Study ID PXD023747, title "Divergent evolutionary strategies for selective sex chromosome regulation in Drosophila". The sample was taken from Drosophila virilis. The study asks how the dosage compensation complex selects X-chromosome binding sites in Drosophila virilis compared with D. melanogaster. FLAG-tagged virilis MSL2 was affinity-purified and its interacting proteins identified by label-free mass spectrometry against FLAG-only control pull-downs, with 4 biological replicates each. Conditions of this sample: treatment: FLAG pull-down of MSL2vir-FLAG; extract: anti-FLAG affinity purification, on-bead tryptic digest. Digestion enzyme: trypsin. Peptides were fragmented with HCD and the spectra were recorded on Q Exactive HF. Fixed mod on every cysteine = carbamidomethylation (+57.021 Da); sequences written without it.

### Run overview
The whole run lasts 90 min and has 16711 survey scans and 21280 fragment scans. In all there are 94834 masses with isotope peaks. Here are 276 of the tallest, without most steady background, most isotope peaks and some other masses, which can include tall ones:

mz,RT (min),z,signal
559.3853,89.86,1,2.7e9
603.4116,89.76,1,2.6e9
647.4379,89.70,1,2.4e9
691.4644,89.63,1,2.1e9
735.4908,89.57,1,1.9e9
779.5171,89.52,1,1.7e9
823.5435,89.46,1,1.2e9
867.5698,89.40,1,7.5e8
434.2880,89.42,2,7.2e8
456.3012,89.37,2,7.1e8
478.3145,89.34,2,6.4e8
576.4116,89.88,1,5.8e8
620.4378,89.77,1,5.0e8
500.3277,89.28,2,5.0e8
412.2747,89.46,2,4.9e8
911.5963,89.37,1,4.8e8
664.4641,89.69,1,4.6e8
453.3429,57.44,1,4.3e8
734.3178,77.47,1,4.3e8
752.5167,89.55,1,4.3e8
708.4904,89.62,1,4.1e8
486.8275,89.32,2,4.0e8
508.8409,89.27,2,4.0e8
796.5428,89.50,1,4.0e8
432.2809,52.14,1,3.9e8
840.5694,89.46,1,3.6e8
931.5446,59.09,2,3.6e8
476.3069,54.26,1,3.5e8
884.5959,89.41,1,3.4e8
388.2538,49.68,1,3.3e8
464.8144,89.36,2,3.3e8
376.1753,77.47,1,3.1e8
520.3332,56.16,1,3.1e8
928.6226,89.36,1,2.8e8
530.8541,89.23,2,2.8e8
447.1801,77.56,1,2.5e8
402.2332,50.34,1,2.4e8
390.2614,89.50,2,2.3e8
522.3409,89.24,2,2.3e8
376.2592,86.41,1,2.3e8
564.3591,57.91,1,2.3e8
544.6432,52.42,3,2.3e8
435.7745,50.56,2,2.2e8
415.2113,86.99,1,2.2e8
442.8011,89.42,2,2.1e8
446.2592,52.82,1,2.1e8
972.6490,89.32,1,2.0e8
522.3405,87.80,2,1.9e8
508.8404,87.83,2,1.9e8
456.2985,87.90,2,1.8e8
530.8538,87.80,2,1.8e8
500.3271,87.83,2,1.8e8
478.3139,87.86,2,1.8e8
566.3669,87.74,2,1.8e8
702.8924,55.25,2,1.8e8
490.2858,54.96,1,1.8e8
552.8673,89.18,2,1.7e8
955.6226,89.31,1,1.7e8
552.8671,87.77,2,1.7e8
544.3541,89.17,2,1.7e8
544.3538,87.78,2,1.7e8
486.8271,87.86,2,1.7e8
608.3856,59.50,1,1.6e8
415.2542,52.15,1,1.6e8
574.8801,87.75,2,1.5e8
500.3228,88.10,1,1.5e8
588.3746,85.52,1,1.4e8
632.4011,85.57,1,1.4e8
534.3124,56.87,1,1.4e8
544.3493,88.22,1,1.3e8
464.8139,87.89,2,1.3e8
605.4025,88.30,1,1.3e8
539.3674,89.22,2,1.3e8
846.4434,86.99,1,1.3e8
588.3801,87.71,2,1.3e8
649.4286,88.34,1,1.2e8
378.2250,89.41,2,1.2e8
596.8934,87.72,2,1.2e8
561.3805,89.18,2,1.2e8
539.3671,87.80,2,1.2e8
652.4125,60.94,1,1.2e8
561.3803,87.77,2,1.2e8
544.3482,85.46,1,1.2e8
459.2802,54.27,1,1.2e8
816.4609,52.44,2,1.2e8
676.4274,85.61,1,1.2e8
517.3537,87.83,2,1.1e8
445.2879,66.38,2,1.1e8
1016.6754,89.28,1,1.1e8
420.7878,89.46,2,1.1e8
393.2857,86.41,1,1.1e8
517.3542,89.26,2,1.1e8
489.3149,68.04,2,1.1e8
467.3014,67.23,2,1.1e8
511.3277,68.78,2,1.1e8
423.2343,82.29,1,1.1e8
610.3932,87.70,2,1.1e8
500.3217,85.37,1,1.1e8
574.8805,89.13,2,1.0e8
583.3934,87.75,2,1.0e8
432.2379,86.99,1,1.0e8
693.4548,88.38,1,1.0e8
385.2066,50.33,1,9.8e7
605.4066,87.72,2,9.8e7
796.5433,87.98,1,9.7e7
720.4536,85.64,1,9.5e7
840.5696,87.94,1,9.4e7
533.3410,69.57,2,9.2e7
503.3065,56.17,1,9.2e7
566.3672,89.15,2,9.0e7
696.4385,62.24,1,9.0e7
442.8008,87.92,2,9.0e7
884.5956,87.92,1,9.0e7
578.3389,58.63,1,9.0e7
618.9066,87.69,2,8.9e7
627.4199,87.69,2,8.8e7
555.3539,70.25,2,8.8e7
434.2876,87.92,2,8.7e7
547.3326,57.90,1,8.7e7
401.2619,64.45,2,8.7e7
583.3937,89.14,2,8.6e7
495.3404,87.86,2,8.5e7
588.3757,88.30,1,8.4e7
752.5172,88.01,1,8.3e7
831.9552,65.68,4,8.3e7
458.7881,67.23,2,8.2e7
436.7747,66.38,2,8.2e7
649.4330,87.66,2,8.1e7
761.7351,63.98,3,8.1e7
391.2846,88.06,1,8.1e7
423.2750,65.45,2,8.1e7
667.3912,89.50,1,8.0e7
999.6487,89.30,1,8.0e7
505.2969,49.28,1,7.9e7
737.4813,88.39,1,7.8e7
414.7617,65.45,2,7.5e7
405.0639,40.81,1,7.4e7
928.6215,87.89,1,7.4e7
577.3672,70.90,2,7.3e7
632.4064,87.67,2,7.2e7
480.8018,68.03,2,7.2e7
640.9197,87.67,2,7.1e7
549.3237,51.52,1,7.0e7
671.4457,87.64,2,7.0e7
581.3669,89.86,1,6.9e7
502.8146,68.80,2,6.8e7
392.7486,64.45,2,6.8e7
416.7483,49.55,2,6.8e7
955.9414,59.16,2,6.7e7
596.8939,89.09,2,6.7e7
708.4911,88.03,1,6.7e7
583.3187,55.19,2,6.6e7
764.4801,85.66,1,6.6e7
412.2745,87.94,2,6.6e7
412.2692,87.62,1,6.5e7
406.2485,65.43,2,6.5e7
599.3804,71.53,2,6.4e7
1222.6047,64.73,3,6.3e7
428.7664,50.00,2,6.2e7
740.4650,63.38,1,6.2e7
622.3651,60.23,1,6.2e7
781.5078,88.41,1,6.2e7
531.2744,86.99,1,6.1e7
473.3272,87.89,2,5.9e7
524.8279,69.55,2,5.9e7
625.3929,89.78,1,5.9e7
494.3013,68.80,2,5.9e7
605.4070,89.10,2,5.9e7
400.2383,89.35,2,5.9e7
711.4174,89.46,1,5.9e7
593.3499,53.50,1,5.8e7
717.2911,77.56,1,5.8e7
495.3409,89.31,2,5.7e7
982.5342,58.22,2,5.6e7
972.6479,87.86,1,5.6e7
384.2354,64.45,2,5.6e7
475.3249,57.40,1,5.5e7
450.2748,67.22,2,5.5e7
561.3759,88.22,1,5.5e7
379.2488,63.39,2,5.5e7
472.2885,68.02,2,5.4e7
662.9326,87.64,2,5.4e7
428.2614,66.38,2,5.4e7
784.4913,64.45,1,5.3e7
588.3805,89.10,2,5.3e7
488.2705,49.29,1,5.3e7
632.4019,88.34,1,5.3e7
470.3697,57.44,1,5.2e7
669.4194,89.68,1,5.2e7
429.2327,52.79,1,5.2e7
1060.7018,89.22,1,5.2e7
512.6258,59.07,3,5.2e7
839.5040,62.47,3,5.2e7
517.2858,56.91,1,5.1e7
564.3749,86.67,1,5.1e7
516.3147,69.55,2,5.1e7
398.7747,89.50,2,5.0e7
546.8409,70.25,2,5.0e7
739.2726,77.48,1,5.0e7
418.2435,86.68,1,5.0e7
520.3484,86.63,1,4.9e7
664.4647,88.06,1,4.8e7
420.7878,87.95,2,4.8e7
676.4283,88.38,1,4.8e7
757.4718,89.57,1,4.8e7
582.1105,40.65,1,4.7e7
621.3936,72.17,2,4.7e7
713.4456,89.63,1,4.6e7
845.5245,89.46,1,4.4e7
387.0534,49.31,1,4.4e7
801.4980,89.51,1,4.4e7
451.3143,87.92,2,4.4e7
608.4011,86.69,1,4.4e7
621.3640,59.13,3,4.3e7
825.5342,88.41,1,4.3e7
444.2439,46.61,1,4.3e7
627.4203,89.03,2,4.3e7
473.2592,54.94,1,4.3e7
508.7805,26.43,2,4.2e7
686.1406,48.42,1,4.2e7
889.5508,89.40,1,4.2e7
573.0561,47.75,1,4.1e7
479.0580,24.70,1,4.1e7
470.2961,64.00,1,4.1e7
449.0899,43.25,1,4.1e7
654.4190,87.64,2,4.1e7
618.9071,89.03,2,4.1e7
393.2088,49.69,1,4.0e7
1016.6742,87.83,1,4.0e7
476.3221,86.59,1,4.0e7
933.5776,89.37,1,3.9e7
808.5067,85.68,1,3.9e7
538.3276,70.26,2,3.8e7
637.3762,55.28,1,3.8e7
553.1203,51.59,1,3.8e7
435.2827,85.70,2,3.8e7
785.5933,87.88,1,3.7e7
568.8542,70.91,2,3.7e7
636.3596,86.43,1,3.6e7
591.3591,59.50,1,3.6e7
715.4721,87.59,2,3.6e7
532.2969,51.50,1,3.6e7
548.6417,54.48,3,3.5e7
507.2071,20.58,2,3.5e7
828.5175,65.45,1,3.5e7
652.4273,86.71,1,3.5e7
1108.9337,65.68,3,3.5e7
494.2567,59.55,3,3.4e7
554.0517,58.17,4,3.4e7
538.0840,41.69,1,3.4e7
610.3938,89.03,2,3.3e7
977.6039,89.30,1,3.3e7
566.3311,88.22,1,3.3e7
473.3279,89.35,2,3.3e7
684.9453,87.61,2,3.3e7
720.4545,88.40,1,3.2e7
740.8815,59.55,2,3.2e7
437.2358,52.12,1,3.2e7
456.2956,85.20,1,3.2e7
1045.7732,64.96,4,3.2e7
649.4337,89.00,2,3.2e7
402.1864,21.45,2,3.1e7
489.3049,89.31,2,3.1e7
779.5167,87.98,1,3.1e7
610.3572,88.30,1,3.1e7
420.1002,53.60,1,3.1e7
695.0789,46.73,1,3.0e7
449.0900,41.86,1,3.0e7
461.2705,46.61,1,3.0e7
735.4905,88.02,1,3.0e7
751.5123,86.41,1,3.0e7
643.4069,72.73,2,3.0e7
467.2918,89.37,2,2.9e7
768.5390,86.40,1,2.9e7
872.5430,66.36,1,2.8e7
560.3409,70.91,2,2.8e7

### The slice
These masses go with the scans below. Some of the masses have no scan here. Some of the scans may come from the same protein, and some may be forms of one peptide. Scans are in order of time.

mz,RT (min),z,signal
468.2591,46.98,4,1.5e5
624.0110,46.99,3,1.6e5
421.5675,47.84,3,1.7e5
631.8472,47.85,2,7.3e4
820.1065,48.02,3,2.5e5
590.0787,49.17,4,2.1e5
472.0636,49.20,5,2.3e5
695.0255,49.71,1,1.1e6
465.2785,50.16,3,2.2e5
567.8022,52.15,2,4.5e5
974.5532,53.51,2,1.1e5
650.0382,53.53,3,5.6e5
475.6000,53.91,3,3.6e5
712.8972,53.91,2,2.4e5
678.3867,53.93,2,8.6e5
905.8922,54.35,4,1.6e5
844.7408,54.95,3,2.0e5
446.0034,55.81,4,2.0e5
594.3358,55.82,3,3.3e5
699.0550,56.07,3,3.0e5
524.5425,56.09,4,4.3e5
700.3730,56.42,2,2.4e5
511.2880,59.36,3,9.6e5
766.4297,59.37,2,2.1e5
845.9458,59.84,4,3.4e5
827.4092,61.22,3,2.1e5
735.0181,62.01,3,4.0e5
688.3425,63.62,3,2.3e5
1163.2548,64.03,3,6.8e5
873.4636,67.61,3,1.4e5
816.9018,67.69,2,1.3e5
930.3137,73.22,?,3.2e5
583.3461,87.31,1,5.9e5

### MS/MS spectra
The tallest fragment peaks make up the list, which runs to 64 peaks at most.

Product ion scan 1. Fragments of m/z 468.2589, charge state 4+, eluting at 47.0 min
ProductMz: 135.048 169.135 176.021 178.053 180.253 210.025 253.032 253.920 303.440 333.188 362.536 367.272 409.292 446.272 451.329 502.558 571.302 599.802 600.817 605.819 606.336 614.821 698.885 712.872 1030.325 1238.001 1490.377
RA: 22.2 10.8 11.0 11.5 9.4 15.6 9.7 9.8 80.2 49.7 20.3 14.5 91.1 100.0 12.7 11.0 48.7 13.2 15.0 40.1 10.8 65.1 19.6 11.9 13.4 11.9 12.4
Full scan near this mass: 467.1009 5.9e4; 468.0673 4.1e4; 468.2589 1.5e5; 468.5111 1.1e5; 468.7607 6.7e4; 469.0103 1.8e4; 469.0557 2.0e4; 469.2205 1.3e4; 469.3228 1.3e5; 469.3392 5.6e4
Plausible peptides:
1) LRTLERENESPVIASR (fairly confident)
Source protein: Su(Var)3-7, isoform B (Dvir\Su(var)3-7, A0A0Q9WC42)
Peaks accounted for:
333.188: y3
446.272: y4
571.302: b9++
614.821: b10++
712.872: b12++

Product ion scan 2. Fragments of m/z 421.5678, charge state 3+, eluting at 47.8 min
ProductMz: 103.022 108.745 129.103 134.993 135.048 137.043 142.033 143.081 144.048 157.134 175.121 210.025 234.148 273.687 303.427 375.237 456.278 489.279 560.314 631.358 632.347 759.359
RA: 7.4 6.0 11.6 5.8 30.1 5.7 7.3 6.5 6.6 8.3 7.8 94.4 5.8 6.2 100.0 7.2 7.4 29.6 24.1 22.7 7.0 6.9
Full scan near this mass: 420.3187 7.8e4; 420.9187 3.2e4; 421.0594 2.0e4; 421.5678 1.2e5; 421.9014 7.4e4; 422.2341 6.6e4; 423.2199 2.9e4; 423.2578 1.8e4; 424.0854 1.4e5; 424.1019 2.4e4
Plausible peptides:
1) KSMTIAAANSLR (fairly confident)
Source protein: MADF domain-containing protein (Dvir\GJ13939, B4LIE3)
Peaks accounted for:
175.121: y1
375.237: y3
489.279: y4
560.314: y5
631.358: y6
632.347: b6

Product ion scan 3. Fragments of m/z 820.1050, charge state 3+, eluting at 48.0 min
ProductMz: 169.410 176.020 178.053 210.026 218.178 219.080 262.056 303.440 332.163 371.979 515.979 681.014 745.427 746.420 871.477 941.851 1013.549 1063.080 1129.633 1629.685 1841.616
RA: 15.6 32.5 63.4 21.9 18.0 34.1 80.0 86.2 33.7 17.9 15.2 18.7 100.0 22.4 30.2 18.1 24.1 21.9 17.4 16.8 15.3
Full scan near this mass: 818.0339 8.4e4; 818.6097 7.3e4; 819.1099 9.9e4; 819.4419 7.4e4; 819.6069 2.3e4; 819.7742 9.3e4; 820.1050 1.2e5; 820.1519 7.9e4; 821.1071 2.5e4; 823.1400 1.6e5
Plausible peptides:
1) SMIVANVKGNAGGQQQKPSVSTVR picked at isotope +2 (fairly confident)
Source protein: MADF domain-containing protein (Dvir\GJ13939, B4LIE3)
Peaks accounted for:
219.080: b2
332.163: b3
745.427: y7
871.477: y17++
1013.549: y20++
1063.080: y21++
1129.633: y10

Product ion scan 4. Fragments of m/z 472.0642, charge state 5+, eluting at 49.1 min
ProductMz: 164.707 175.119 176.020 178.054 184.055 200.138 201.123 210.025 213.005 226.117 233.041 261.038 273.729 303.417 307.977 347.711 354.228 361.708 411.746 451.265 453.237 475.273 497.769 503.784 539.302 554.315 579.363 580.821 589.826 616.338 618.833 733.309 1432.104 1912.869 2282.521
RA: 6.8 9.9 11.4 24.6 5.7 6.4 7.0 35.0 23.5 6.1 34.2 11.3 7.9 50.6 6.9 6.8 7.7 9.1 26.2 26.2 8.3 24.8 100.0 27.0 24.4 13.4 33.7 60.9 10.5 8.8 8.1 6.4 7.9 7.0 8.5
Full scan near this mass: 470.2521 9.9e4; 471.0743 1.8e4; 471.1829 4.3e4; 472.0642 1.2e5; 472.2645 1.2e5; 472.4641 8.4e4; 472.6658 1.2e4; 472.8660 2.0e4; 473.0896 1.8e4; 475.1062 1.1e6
Plausible peptides:
1) IFRPAHVQGATAIGDDKKLYR (confident)
Source protein: MADF domain-containing protein (Dvir\GJ13939, B4LIE3)
Peaks accounted for:
175.119: y1
354.228: y5++
361.708: b6++
411.746: y6++
451.265: y3
475.273: b8++
497.769: y8++
503.784: b9++
539.302: b10++
554.315: y9++
579.363: y4
580.821: b11-H2O++
589.826: b11++
616.338: b12-H2O++

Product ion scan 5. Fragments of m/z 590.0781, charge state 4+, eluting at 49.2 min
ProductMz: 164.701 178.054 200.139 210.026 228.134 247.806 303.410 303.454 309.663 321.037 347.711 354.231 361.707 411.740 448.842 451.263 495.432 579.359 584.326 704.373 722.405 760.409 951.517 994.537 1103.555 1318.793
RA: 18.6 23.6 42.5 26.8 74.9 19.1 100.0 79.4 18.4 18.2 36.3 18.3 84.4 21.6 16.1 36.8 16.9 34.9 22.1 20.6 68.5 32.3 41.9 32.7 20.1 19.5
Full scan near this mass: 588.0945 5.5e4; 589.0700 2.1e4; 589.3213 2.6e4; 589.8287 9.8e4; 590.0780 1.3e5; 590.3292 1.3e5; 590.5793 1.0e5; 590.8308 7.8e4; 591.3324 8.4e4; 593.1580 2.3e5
Plausible peptides:
1) IFRPAHVQGATAIGDDKKLYR picked at isotope +1 (fairly confident)
Source protein: MADF domain-containing protein (Dvir\GJ13939, B4LIE3)
Peaks accounted for:
354.231: y5++
361.707: b6++
411.740: y6++
451.263: y3
579.359: y4
704.373: y13++
722.405: b6
994.537: y8

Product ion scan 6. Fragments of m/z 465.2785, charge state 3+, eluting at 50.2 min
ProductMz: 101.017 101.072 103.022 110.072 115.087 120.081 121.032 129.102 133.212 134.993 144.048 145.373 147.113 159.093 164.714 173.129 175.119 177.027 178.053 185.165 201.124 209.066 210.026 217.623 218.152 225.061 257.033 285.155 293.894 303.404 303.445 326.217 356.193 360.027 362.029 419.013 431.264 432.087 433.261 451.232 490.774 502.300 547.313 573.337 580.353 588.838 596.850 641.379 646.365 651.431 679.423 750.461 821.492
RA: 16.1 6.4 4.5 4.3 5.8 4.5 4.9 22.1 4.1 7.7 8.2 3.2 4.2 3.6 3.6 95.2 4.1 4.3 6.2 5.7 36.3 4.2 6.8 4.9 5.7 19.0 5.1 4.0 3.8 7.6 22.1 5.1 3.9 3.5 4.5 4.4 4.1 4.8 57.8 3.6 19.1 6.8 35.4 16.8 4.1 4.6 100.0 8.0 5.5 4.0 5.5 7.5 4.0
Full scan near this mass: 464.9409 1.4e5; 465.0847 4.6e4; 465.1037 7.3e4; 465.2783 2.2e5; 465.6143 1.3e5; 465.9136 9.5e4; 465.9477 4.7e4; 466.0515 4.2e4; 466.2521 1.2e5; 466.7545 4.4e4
Plausible peptides:
1) LGVRPGVAAAAAAAAK (fairly confident)
Source protein: Chromatin target of PRMT1 protein C-terminal domain-containing protein (Dvir\GJ24596, B4LZQ7)
Peaks accounted for:
129.102: y1-H2O
147.113: y1
201.124: y2-NH3
218.152: y2
431.264: y5
502.300: y6
573.337: y7
580.353: b6
588.838: b14++
651.431: a7
679.423: b7
750.461: b8
821.492: b9

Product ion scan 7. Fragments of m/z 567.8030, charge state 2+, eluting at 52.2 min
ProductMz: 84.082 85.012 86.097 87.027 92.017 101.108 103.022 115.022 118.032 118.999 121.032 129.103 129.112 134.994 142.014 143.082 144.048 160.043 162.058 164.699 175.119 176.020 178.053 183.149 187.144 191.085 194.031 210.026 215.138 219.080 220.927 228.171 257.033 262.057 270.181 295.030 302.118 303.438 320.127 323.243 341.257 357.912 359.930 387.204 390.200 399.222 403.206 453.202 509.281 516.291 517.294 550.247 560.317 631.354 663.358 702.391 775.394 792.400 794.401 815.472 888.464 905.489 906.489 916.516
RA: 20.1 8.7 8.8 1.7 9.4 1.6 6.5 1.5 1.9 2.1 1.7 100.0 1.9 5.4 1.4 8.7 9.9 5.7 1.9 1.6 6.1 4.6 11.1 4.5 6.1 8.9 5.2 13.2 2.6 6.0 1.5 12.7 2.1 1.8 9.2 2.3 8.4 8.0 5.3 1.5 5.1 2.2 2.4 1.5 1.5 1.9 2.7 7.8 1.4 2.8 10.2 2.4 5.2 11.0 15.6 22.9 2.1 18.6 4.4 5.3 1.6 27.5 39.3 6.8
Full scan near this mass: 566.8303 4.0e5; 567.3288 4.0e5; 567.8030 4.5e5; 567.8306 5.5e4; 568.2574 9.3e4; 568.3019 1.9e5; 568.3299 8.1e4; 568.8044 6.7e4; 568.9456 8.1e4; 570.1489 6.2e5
Relative to scan 2, this peptide measures about 128.09 Da lighter. The peaks in common include scan 2's y1, y5 and y6.
Plausible peptides:
1) SMTIAAANSLR (confident)
Source protein: MADF domain-containing protein (Dvir\GJ13939, B4LIE3)
Peaks accounted for:
86.097: L/I immonium
129.112: R immonium
175.119: y1
191.085: a2
219.080: b2
302.118: b3-H2O
320.127: b3
560.317: y5
631.354: y6
702.391: y7
815.472: y8
916.516: y9

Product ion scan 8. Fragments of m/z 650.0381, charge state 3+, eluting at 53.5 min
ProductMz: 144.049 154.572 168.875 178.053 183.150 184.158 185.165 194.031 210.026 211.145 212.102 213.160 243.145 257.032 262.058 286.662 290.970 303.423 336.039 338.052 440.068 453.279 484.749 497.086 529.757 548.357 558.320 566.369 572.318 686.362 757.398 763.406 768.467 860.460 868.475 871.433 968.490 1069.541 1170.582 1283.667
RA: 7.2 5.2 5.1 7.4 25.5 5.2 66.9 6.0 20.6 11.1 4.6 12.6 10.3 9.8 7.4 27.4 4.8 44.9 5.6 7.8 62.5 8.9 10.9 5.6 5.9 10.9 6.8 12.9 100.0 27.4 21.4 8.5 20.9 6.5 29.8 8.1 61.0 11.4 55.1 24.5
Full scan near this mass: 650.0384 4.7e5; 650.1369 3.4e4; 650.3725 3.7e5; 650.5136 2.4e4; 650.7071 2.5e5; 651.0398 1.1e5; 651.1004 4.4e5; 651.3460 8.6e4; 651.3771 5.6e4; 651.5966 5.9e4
Plausible peptides:
1) IVPINKLTTPNANPSNVR (confident)
Source protein: Su(Var)3-7, isoform B (Dvir\Su(var)3-7, A0A0Q9WC42)
Peaks accounted for:
183.150: internal-PI-CO
185.165: a2
211.145: internal-PI
212.102: internal-PN
213.160: b2
243.145: internal-NK
286.662: y5++
453.279: internal-PINK
484.749: y9++
566.369: internal-PINKL
572.318: y5
686.362: y6
757.398: y7
763.406: y14++
868.475: y16++
871.433: y8
968.490: y9
1069.541: y10
1170.582: y11
1283.667: y12

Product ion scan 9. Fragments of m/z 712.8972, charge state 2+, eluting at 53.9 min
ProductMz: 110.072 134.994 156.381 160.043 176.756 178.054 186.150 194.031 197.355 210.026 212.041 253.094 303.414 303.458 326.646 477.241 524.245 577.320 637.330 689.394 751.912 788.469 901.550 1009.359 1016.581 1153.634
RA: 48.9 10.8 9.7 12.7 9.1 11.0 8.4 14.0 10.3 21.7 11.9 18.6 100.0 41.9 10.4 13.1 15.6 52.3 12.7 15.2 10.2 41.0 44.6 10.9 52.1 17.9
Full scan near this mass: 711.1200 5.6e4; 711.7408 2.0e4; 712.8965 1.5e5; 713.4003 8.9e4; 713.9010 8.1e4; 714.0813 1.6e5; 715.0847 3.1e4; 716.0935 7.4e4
Plausible peptides:
1) SAIHDIVLVGGSTR (fairly confident)
Source protein: Heat shock 70 kDa protein cognate 4 (Dvir\GJ23202, B4LZZ9)
Peaks accounted for:
110.072: H immonium
253.094: internal-HD
477.241: y5
524.245: b5
577.320: y11++
637.330: b6
689.394: y7
788.469: y8
901.550: y9
1016.581: y10
1153.634: y11

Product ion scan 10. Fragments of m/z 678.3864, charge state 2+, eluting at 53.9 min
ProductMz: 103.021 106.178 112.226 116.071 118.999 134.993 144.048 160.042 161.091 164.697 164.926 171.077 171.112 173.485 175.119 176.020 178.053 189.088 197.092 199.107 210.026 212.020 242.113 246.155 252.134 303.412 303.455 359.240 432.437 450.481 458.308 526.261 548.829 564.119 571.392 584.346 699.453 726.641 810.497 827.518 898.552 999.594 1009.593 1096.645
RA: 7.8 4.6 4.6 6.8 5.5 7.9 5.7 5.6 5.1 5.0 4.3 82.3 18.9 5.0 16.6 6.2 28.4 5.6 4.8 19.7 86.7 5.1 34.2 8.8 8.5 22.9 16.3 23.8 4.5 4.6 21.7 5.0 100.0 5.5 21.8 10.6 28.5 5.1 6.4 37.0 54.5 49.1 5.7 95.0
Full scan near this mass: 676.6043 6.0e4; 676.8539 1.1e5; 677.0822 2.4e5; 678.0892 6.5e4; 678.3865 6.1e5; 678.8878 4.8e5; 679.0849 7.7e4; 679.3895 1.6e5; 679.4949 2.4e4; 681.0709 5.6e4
Plausible peptides:
1) STAPTAQQLVLAR (confident)
Source protein: MADF domain-containing protein (Dvir\GJ13939, B4LIE3)
Peaks accounted for:
161.091: a2
171.077: b2-H2O
171.112: internal-PT-CO
175.119: y1
189.088: b2
199.107: internal-PT
242.113: b3-H2O
246.155: y2
359.240: y3
458.308: y4
526.261: internal-PTAQQ
548.829: y10++
571.392: y5
584.346: y11++
699.453: y6
810.497: y7-NH3
827.518: y7
898.552: y8
999.594: y9
1096.645: y10

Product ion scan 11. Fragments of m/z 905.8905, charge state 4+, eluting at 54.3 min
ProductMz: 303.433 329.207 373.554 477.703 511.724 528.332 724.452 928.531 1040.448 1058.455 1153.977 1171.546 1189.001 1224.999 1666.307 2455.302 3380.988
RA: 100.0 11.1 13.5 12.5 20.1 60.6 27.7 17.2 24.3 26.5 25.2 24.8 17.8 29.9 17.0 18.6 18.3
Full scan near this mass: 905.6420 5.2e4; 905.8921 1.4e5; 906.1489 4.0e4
Plausible peptides:
1) SRYEGYNTSIAANDEDGDEDEEDDGFPVPQKR picked at isotope +2 (tentative)
2) SRYEGYNTSIAAN[Deamidated]DEDGDEDEEDDGFPVPQKR picked at isotope +1 (doubtful)
Either deamidation, or the instrument picked a heavier isotope.
Source protein: Splicing factor 3B subunit 1 (Dvir\GJ17786, B4LTN6), if the peptide is right
Peaks accounted for (best match):
477.703: b8-NH3++
528.332: y4
724.452: y6
928.531: y8
1040.448: b9-H2O
1058.455: b9
1171.546: b10
1189.001: y21++

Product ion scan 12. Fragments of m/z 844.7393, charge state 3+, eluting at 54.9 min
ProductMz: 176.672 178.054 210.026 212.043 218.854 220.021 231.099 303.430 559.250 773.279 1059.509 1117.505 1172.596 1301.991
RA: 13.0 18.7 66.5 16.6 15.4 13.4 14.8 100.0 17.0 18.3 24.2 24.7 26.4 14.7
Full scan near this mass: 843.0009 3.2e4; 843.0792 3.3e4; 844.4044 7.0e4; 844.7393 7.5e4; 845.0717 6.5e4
Plausible peptides:
1) TEVQHYSGTNIELGTACGKYFR picked at isotope +1 (tentative)
Source protein: Large ribosomal subunit protein eL30 (Dvir\GJ18560, B4MGB7), if the peptide is right
Peaks accounted for:
231.099: b2
559.250: b10++
1059.509: y9
1117.505: b10
1172.596: y10

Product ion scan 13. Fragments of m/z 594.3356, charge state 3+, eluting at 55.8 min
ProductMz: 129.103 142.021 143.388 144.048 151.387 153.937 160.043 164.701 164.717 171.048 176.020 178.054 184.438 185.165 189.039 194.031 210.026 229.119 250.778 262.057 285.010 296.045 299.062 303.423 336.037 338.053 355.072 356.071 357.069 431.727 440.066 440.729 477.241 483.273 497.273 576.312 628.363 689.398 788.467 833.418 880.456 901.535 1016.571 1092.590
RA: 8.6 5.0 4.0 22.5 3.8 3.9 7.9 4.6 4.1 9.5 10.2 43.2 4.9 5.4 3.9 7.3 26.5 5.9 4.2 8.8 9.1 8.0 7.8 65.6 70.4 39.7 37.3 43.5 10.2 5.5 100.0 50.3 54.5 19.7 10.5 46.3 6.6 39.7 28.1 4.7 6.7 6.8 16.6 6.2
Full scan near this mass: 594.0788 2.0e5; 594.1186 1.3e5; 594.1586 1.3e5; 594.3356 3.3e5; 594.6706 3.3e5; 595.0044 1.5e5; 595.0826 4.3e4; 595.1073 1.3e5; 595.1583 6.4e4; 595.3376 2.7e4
Relative to scan 9, this peptide measures about 356.21 Da heavier. Shared peaks include scan 9's y5, y7, y8, y9 and y10. Shifted by that mass: scan 9's b5 to 880.456 (b8 here).
Plausible peptides:
1) LDKSAIHDIVLVGGSTR (confident)
Source protein: Heat shock 70 kDa protein cognate 4 (Dvir\GJ23202, B4LZZ9)
Peaks accounted for:
229.119: b2
431.727: b8-H2O++
440.729: b8++
477.241: y5
497.273: b9++
576.312: y6
628.363: b6
689.398: y7
788.467: y8
880.456: b8
901.535: y9
1016.571: y10
1092.590: b10

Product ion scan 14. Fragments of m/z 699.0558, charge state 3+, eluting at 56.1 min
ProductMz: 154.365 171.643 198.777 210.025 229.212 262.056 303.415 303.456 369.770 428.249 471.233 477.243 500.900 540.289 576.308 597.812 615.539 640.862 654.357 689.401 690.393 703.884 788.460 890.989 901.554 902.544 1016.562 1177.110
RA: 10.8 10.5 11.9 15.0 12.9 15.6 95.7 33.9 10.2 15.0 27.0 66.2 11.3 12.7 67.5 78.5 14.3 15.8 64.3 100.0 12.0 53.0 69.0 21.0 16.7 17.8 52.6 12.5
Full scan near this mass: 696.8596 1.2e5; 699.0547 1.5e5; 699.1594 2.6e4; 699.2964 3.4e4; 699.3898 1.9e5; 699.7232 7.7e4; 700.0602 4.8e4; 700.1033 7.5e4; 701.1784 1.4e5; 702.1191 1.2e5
Relative to scan 13, the neutral mass is about 314.16 Da heavier. The peaks in common include that scan's y5, y6, y7, y8, y9 and y10. Shifted by that mass, divided by the ion's charge: that scan's b8++ to 597.812 (b11++ here), b9++ to 654.357 (b12++ here).
Plausible peptides:
1) DAKLDKSAIHDIVLVGGSTR (fairly confident)
Source protein: Heat shock 70 kDa protein cognate 4 (Dvir\GJ23202, B4LZZ9)
Peaks accounted for:
428.249: b4
477.243: y5
540.289: b10++
576.308: y6
597.812: b11++
654.357: b12++
689.401: y7
703.884: b13++
788.460: y8
890.989: y17++
901.554: y9
1016.562: y10

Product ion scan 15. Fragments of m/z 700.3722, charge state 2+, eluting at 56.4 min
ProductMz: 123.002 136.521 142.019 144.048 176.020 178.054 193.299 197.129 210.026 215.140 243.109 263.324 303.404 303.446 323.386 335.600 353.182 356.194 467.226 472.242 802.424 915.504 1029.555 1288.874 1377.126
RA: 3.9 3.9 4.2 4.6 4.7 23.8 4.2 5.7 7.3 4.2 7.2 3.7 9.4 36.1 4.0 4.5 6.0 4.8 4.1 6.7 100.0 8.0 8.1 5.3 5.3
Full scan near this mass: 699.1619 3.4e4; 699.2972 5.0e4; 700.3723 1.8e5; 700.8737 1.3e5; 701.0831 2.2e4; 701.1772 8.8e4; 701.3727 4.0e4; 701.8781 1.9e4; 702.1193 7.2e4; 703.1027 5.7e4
Plausible peptides:
1) ELQNIPQASLMR (fairly confident)
Source protein: Kinesin-like protein (Dvir\GJ23134, B4M0Q0)
Peaks accounted for:
215.140: a2
243.109: internal-QN
353.182: y6++
356.194: internal-LQN
467.226: b4-H2O
802.424: y7
915.504: y8
1029.555: y9

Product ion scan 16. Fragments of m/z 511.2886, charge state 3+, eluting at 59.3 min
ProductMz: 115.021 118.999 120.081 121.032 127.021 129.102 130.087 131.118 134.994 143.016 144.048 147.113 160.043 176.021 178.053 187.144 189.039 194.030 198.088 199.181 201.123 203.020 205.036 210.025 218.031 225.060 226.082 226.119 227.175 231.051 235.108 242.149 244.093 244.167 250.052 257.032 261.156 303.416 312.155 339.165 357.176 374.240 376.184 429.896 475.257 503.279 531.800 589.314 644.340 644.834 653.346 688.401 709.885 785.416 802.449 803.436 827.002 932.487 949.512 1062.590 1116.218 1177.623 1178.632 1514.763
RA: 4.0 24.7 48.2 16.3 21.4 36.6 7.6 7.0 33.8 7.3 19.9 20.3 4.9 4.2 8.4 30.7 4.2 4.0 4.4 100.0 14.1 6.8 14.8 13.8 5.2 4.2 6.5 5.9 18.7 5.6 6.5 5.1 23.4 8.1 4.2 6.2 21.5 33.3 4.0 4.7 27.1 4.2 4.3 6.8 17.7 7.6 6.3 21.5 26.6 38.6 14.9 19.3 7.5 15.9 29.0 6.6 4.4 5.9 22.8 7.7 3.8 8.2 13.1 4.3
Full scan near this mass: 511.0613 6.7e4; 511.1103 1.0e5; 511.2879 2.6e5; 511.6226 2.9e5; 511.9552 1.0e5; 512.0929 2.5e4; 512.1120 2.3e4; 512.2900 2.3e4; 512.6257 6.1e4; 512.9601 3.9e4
Plausible peptides:
1) LLQDLFNGKELNK (confident)
Source protein: Heat shock 70 kDa protein cognate 4 (Dvir\GJ23202, B4LZZ9)
Peaks accounted for:
120.081: F immonium
129.102: y1-H2O
130.087: y1-NH3
147.113: y1
199.181: a2
227.175: b2
242.149: internal-LQ
244.093: internal-QD
261.156: y2
357.176: internal-LQD
374.240: y3
376.184: internal-DLF
475.257: y8++
503.279: y4
531.800: y9++
589.314: y10++
644.340: y11-H2O++
644.834: y11-NH3++
653.346: y11++
688.401: y6
709.885: y12++
785.416: y7-NH3
802.449: y7
932.487: y8-NH3
949.512: y8
1062.590: y9
1177.623: y10

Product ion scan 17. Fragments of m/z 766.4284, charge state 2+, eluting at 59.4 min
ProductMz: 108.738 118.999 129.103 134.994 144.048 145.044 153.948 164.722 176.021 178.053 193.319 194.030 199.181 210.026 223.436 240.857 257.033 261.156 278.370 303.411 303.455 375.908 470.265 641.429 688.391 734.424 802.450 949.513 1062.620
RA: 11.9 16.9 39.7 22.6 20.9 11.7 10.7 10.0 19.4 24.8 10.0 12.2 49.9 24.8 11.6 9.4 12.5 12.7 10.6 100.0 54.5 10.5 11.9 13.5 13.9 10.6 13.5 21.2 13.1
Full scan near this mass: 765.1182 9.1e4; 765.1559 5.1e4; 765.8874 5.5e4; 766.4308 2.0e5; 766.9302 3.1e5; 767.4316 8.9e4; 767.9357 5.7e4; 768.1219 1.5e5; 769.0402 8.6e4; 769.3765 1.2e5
Same neutral mass as scan 16, at another charge and at about the same time. Recurring here: that scan's y2, y6, y7 and y8.
Plausible peptides:
1) LLQDLFNGKELNK (fairly confident)
Source protein: Heat shock 70 kDa protein cognate 4 (Dvir\GJ23202, B4LZZ9)
Peaks accounted for:
129.103: y1-H2O
199.181: a2
261.156: y2
470.265: b4
688.391: y6
802.450: y7
949.513: y8

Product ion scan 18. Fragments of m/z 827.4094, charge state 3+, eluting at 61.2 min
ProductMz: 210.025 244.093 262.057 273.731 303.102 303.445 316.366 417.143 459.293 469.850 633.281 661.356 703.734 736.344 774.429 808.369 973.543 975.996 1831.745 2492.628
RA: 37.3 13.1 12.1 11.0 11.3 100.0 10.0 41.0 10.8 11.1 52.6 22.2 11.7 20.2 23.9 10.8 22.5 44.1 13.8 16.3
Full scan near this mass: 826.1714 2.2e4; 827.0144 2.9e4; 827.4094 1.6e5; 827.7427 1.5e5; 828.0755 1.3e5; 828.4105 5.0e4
Plausible peptides:
1) [Acetyl]-MENIPRTHEDIEAQISDIQAK (fairly confident)
Source protein: Splicing factor 3B subunit 1 (Dvir\GJ17786, B4LTN6)
Peaks accounted for:
244.093: internal-EN
303.102: b2
417.143: b3
459.293: y4
633.281: b10++
661.356: y6
774.429: y7
973.543: y9
975.996: y17++

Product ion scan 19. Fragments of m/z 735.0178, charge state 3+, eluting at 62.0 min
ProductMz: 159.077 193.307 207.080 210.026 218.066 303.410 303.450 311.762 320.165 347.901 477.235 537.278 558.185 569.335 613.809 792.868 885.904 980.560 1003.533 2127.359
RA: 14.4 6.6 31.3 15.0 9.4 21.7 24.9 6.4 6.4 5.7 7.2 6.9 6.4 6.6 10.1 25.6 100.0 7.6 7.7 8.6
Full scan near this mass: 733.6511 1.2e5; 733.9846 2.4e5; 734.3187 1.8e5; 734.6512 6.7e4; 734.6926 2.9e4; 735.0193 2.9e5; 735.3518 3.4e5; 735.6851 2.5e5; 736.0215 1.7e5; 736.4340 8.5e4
Plausible peptides:
1) LKREPQDIMDDQDADILGM (fairly confident)
Source protein: MADF domain-containing protein (Dvir\GJ13939, B4LIE3)
Peaks accounted for:
207.080: y2
320.165: y3
613.809: b10++
792.868: b13++
885.904: b15++
980.560: b8

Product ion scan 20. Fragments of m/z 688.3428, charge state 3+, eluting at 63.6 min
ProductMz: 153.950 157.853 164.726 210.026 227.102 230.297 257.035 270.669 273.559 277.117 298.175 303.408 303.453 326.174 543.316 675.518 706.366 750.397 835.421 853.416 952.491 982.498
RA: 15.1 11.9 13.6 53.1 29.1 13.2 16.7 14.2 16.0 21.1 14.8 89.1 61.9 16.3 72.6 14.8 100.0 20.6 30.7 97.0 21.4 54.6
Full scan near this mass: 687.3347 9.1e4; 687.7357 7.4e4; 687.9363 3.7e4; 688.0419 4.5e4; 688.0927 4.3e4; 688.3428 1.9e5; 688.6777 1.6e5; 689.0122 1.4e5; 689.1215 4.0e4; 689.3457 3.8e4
Plausible peptides:
1) TGGSKGFAFVEFEYPEVAK (fairly confident)
Source protein: RRM domain-containing protein (Dvir\GJ23050, B4M178)
Peaks accounted for:
227.102: internal-PE
277.117: internal-EF
326.174: internal-PEV
543.316: y5
706.366: y6
835.421: y7
853.416: b9
952.491: b10
982.498: y8

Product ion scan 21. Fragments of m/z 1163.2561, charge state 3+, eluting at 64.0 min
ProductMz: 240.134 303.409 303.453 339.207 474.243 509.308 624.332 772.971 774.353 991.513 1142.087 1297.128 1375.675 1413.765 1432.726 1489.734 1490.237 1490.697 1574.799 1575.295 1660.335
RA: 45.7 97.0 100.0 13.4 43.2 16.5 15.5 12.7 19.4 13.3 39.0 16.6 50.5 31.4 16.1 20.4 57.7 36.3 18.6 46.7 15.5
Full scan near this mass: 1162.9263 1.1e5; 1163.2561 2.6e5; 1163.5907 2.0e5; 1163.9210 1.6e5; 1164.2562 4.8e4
Plausible peptides:
1) APAVGIDLGTTYSCVGVFQHGKVEIIANDQGNR picked at isotope +1 (fairly confident)
Source protein: Heat shock 70 kDa protein cognate 4 (Dvir\GJ23202, B4LZZ9)
Peaks accounted for:
240.134: b3
339.207: b4
474.243: y4
509.308: b6
624.332: b7
774.353: y7
991.513: y18++
1375.675: y25++
1413.765: y13
1489.734: y27++
1490.237: y27++ iso1
1574.799: y29++
1575.295: y29++ iso1

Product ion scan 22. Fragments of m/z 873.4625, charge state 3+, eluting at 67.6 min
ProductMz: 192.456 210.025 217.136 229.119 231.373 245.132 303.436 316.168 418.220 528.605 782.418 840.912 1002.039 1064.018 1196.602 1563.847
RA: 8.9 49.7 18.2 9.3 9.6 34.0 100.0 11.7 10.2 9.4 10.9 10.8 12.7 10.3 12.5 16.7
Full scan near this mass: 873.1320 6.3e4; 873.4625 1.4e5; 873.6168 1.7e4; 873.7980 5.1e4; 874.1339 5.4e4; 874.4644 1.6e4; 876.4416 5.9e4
Plausible peptides:
1) LMATPTPIAGTPAGFFIQVEDKNAK picked at isotope +1 (tentative)
Source protein: Splicing factor 3B subunit 1 (Dvir\GJ17786, B4LTN6), if the peptide is right
Peaks accounted for:
217.136: a2
245.132: b2
316.168: b3
782.418: y14++
1002.039: y19++
1563.847: y14

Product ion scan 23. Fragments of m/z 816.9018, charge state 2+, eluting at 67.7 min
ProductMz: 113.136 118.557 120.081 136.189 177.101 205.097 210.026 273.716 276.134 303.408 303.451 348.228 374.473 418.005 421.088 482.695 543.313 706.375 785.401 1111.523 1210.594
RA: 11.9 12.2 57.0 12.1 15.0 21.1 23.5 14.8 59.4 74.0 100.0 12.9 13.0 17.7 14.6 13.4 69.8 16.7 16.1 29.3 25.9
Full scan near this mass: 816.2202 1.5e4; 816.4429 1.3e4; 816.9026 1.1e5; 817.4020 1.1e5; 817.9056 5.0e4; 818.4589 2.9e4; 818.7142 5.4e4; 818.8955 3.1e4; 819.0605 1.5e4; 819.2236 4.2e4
Plausible peptides:
1) GFAFVEFEYPEVAK (fairly confident)
Source protein: RRM domain-containing protein (Dvir\GJ23050, B4M178)
Peaks accounted for:
120.081: F immonium
177.101: a2
205.097: b2
276.134: b3
543.313: y5
706.375: y6
1111.523: y9
1210.594: y10

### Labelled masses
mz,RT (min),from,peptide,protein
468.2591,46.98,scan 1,LRTLERENESPVIASR,Dvir\Su(var)3-7
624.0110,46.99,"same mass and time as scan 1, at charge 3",LRTLERENESPVIASR,Dvir\Su(var)3-7
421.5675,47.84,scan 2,KSMTIAAANSLR,MADF domain-containing protein (B4LIE3)
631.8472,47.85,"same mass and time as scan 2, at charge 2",KSMTIAAANSLR,MADF domain-containing protein (B4LIE3)
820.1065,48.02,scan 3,SMIVANVKGNAGGQQQKPSVSTVR picked at isotope +2,MADF domain-containing protein (B4LIE3)
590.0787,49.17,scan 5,IFRPAHVQGATAIGDDKKLYR picked at isotope +1,MADF domain-containing protein (B4LIE3)
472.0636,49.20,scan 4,IFRPAHVQGATAIGDDKKLYR,MADF domain-containing protein (B4LIE3)
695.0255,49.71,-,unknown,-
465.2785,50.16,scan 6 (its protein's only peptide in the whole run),LGVRPGVAAAAAAAAK,Chromatin target of PRMT1 protein C-terminal domain-containing protein (B4LZQ7) (rests on one peptide)
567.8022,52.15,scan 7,SMTIAAANSLR,MADF domain-containing protein (B4LIE3)
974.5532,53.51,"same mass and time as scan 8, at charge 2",IVPINKLTTPNANPSNVR,Dvir\Su(var)3-7
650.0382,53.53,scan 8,IVPINKLTTPNANPSNVR,Dvir\Su(var)3-7
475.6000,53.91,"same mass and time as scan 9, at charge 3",SAIHDIVLVGGSTR,Heat shock 70 kDa protein cognate 4 (B4LZZ9)
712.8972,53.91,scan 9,SAIHDIVLVGGSTR,Heat shock 70 kDa protein cognate 4 (B4LZZ9)
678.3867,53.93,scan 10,STAPTAQQLVLAR,MADF domain-containing protein (B4LIE3)
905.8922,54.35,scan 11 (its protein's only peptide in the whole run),SRYEGYNTSIAANDEDGDEDEEDDGFPVPQKR picked at isotope +2 (only a guess),"Splicing factor 3B subunit 1 (B4LTN6), if the peptide is right (rests on one peptide)"
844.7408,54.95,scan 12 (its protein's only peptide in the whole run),TEVQHYSGTNIELGTACGKYFR picked at isotope +1 (uncertain),"Large ribosomal subunit protein eL30 (B4MGB7), if the peptide is right (rests on one peptide)"
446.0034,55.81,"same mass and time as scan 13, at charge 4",LDKSAIHDIVLVGGSTR,Heat shock 70 kDa protein cognate 4 (B4LZZ9)
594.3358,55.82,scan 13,LDKSAIHDIVLVGGSTR,Heat shock 70 kDa protein cognate 4 (B4LZZ9)
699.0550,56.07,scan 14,DAKLDKSAIHDIVLVGGSTR,Heat shock 70 kDa protein cognate 4 (B4LZZ9)
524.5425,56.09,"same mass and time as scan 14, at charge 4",DAKLDKSAIHDIVLVGGSTR,Heat shock 70 kDa protein cognate 4 (B4LZZ9)
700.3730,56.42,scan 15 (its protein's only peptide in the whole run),ELQNIPQASLMR,Kinesin-like protein (B4M0Q0) (rests on one peptide)
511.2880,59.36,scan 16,LLQDLFNGKELNK,Heat shock 70 kDa protein cognate 4 (B4LZZ9)
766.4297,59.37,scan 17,LLQDLFNGKELNK,Heat shock 70 kDa protein cognate 4 (B4LZZ9)
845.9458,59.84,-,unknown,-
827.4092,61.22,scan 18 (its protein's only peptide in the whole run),[Acetyl]-MENIPRTHEDIEAQISDIQAK,Splicing factor 3B subunit 1 (B4LTN6) (rests on one peptide)
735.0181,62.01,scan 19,LKREPQDIMDDQDADILGM,MADF domain-containing protein (B4LIE3)
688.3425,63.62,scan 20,TGGSKGFAFVEFEYPEVAK,RRM domain-containing protein (B4M178)
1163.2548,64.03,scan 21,APAVGIDLGTTYSCVGVFQHGKVEIIANDQGNR picked at isotope +1,Heat shock 70 kDa protein cognate 4 (B4LZZ9)
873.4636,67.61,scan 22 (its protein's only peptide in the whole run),LMATPTPIAGTPAGFFIQVEDKNAK picked at isotope +1 (uncertain),"Splicing factor 3B subunit 1 (B4LTN6), if the peptide is right (rests on one peptide)"
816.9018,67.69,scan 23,GFAFVEFEYPEVAK,RRM domain-containing protein (B4M178)
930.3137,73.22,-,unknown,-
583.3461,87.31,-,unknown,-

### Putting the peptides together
- Scans 1 and 8: 2 peptides of Su(Var)3-7, isoform B (Dvir\Su(var)3-7, A0A0Q9WC42). These scans cover residues 895-910 and 1120-1137 of its 1286 residues.
- Scans 2, 3, 4, 5, 7, 10 and 19: 6 peptides of MADF domain-containing protein (Dvir\GJ13939, B4LIE3). These scans cover residues 331-342, 393-405, 697-717, 962-985 and 1059-1077 of its 1077 residues.
- Scans 9, 13, 14, 16, 17 and 21: 5 peptides of Heat shock 70 kDa protein cognate 4 (Dvir\GJ23202, B4LZZ9). These scans cover residues 4-36, 323-342 and 349-361 of its 652 residues.
- Scans 20 and 23: 2 peptides of RRM domain-containing protein (Dvir\GJ23050, B4M178). These scans cover residues 88-106 of its 366 residues.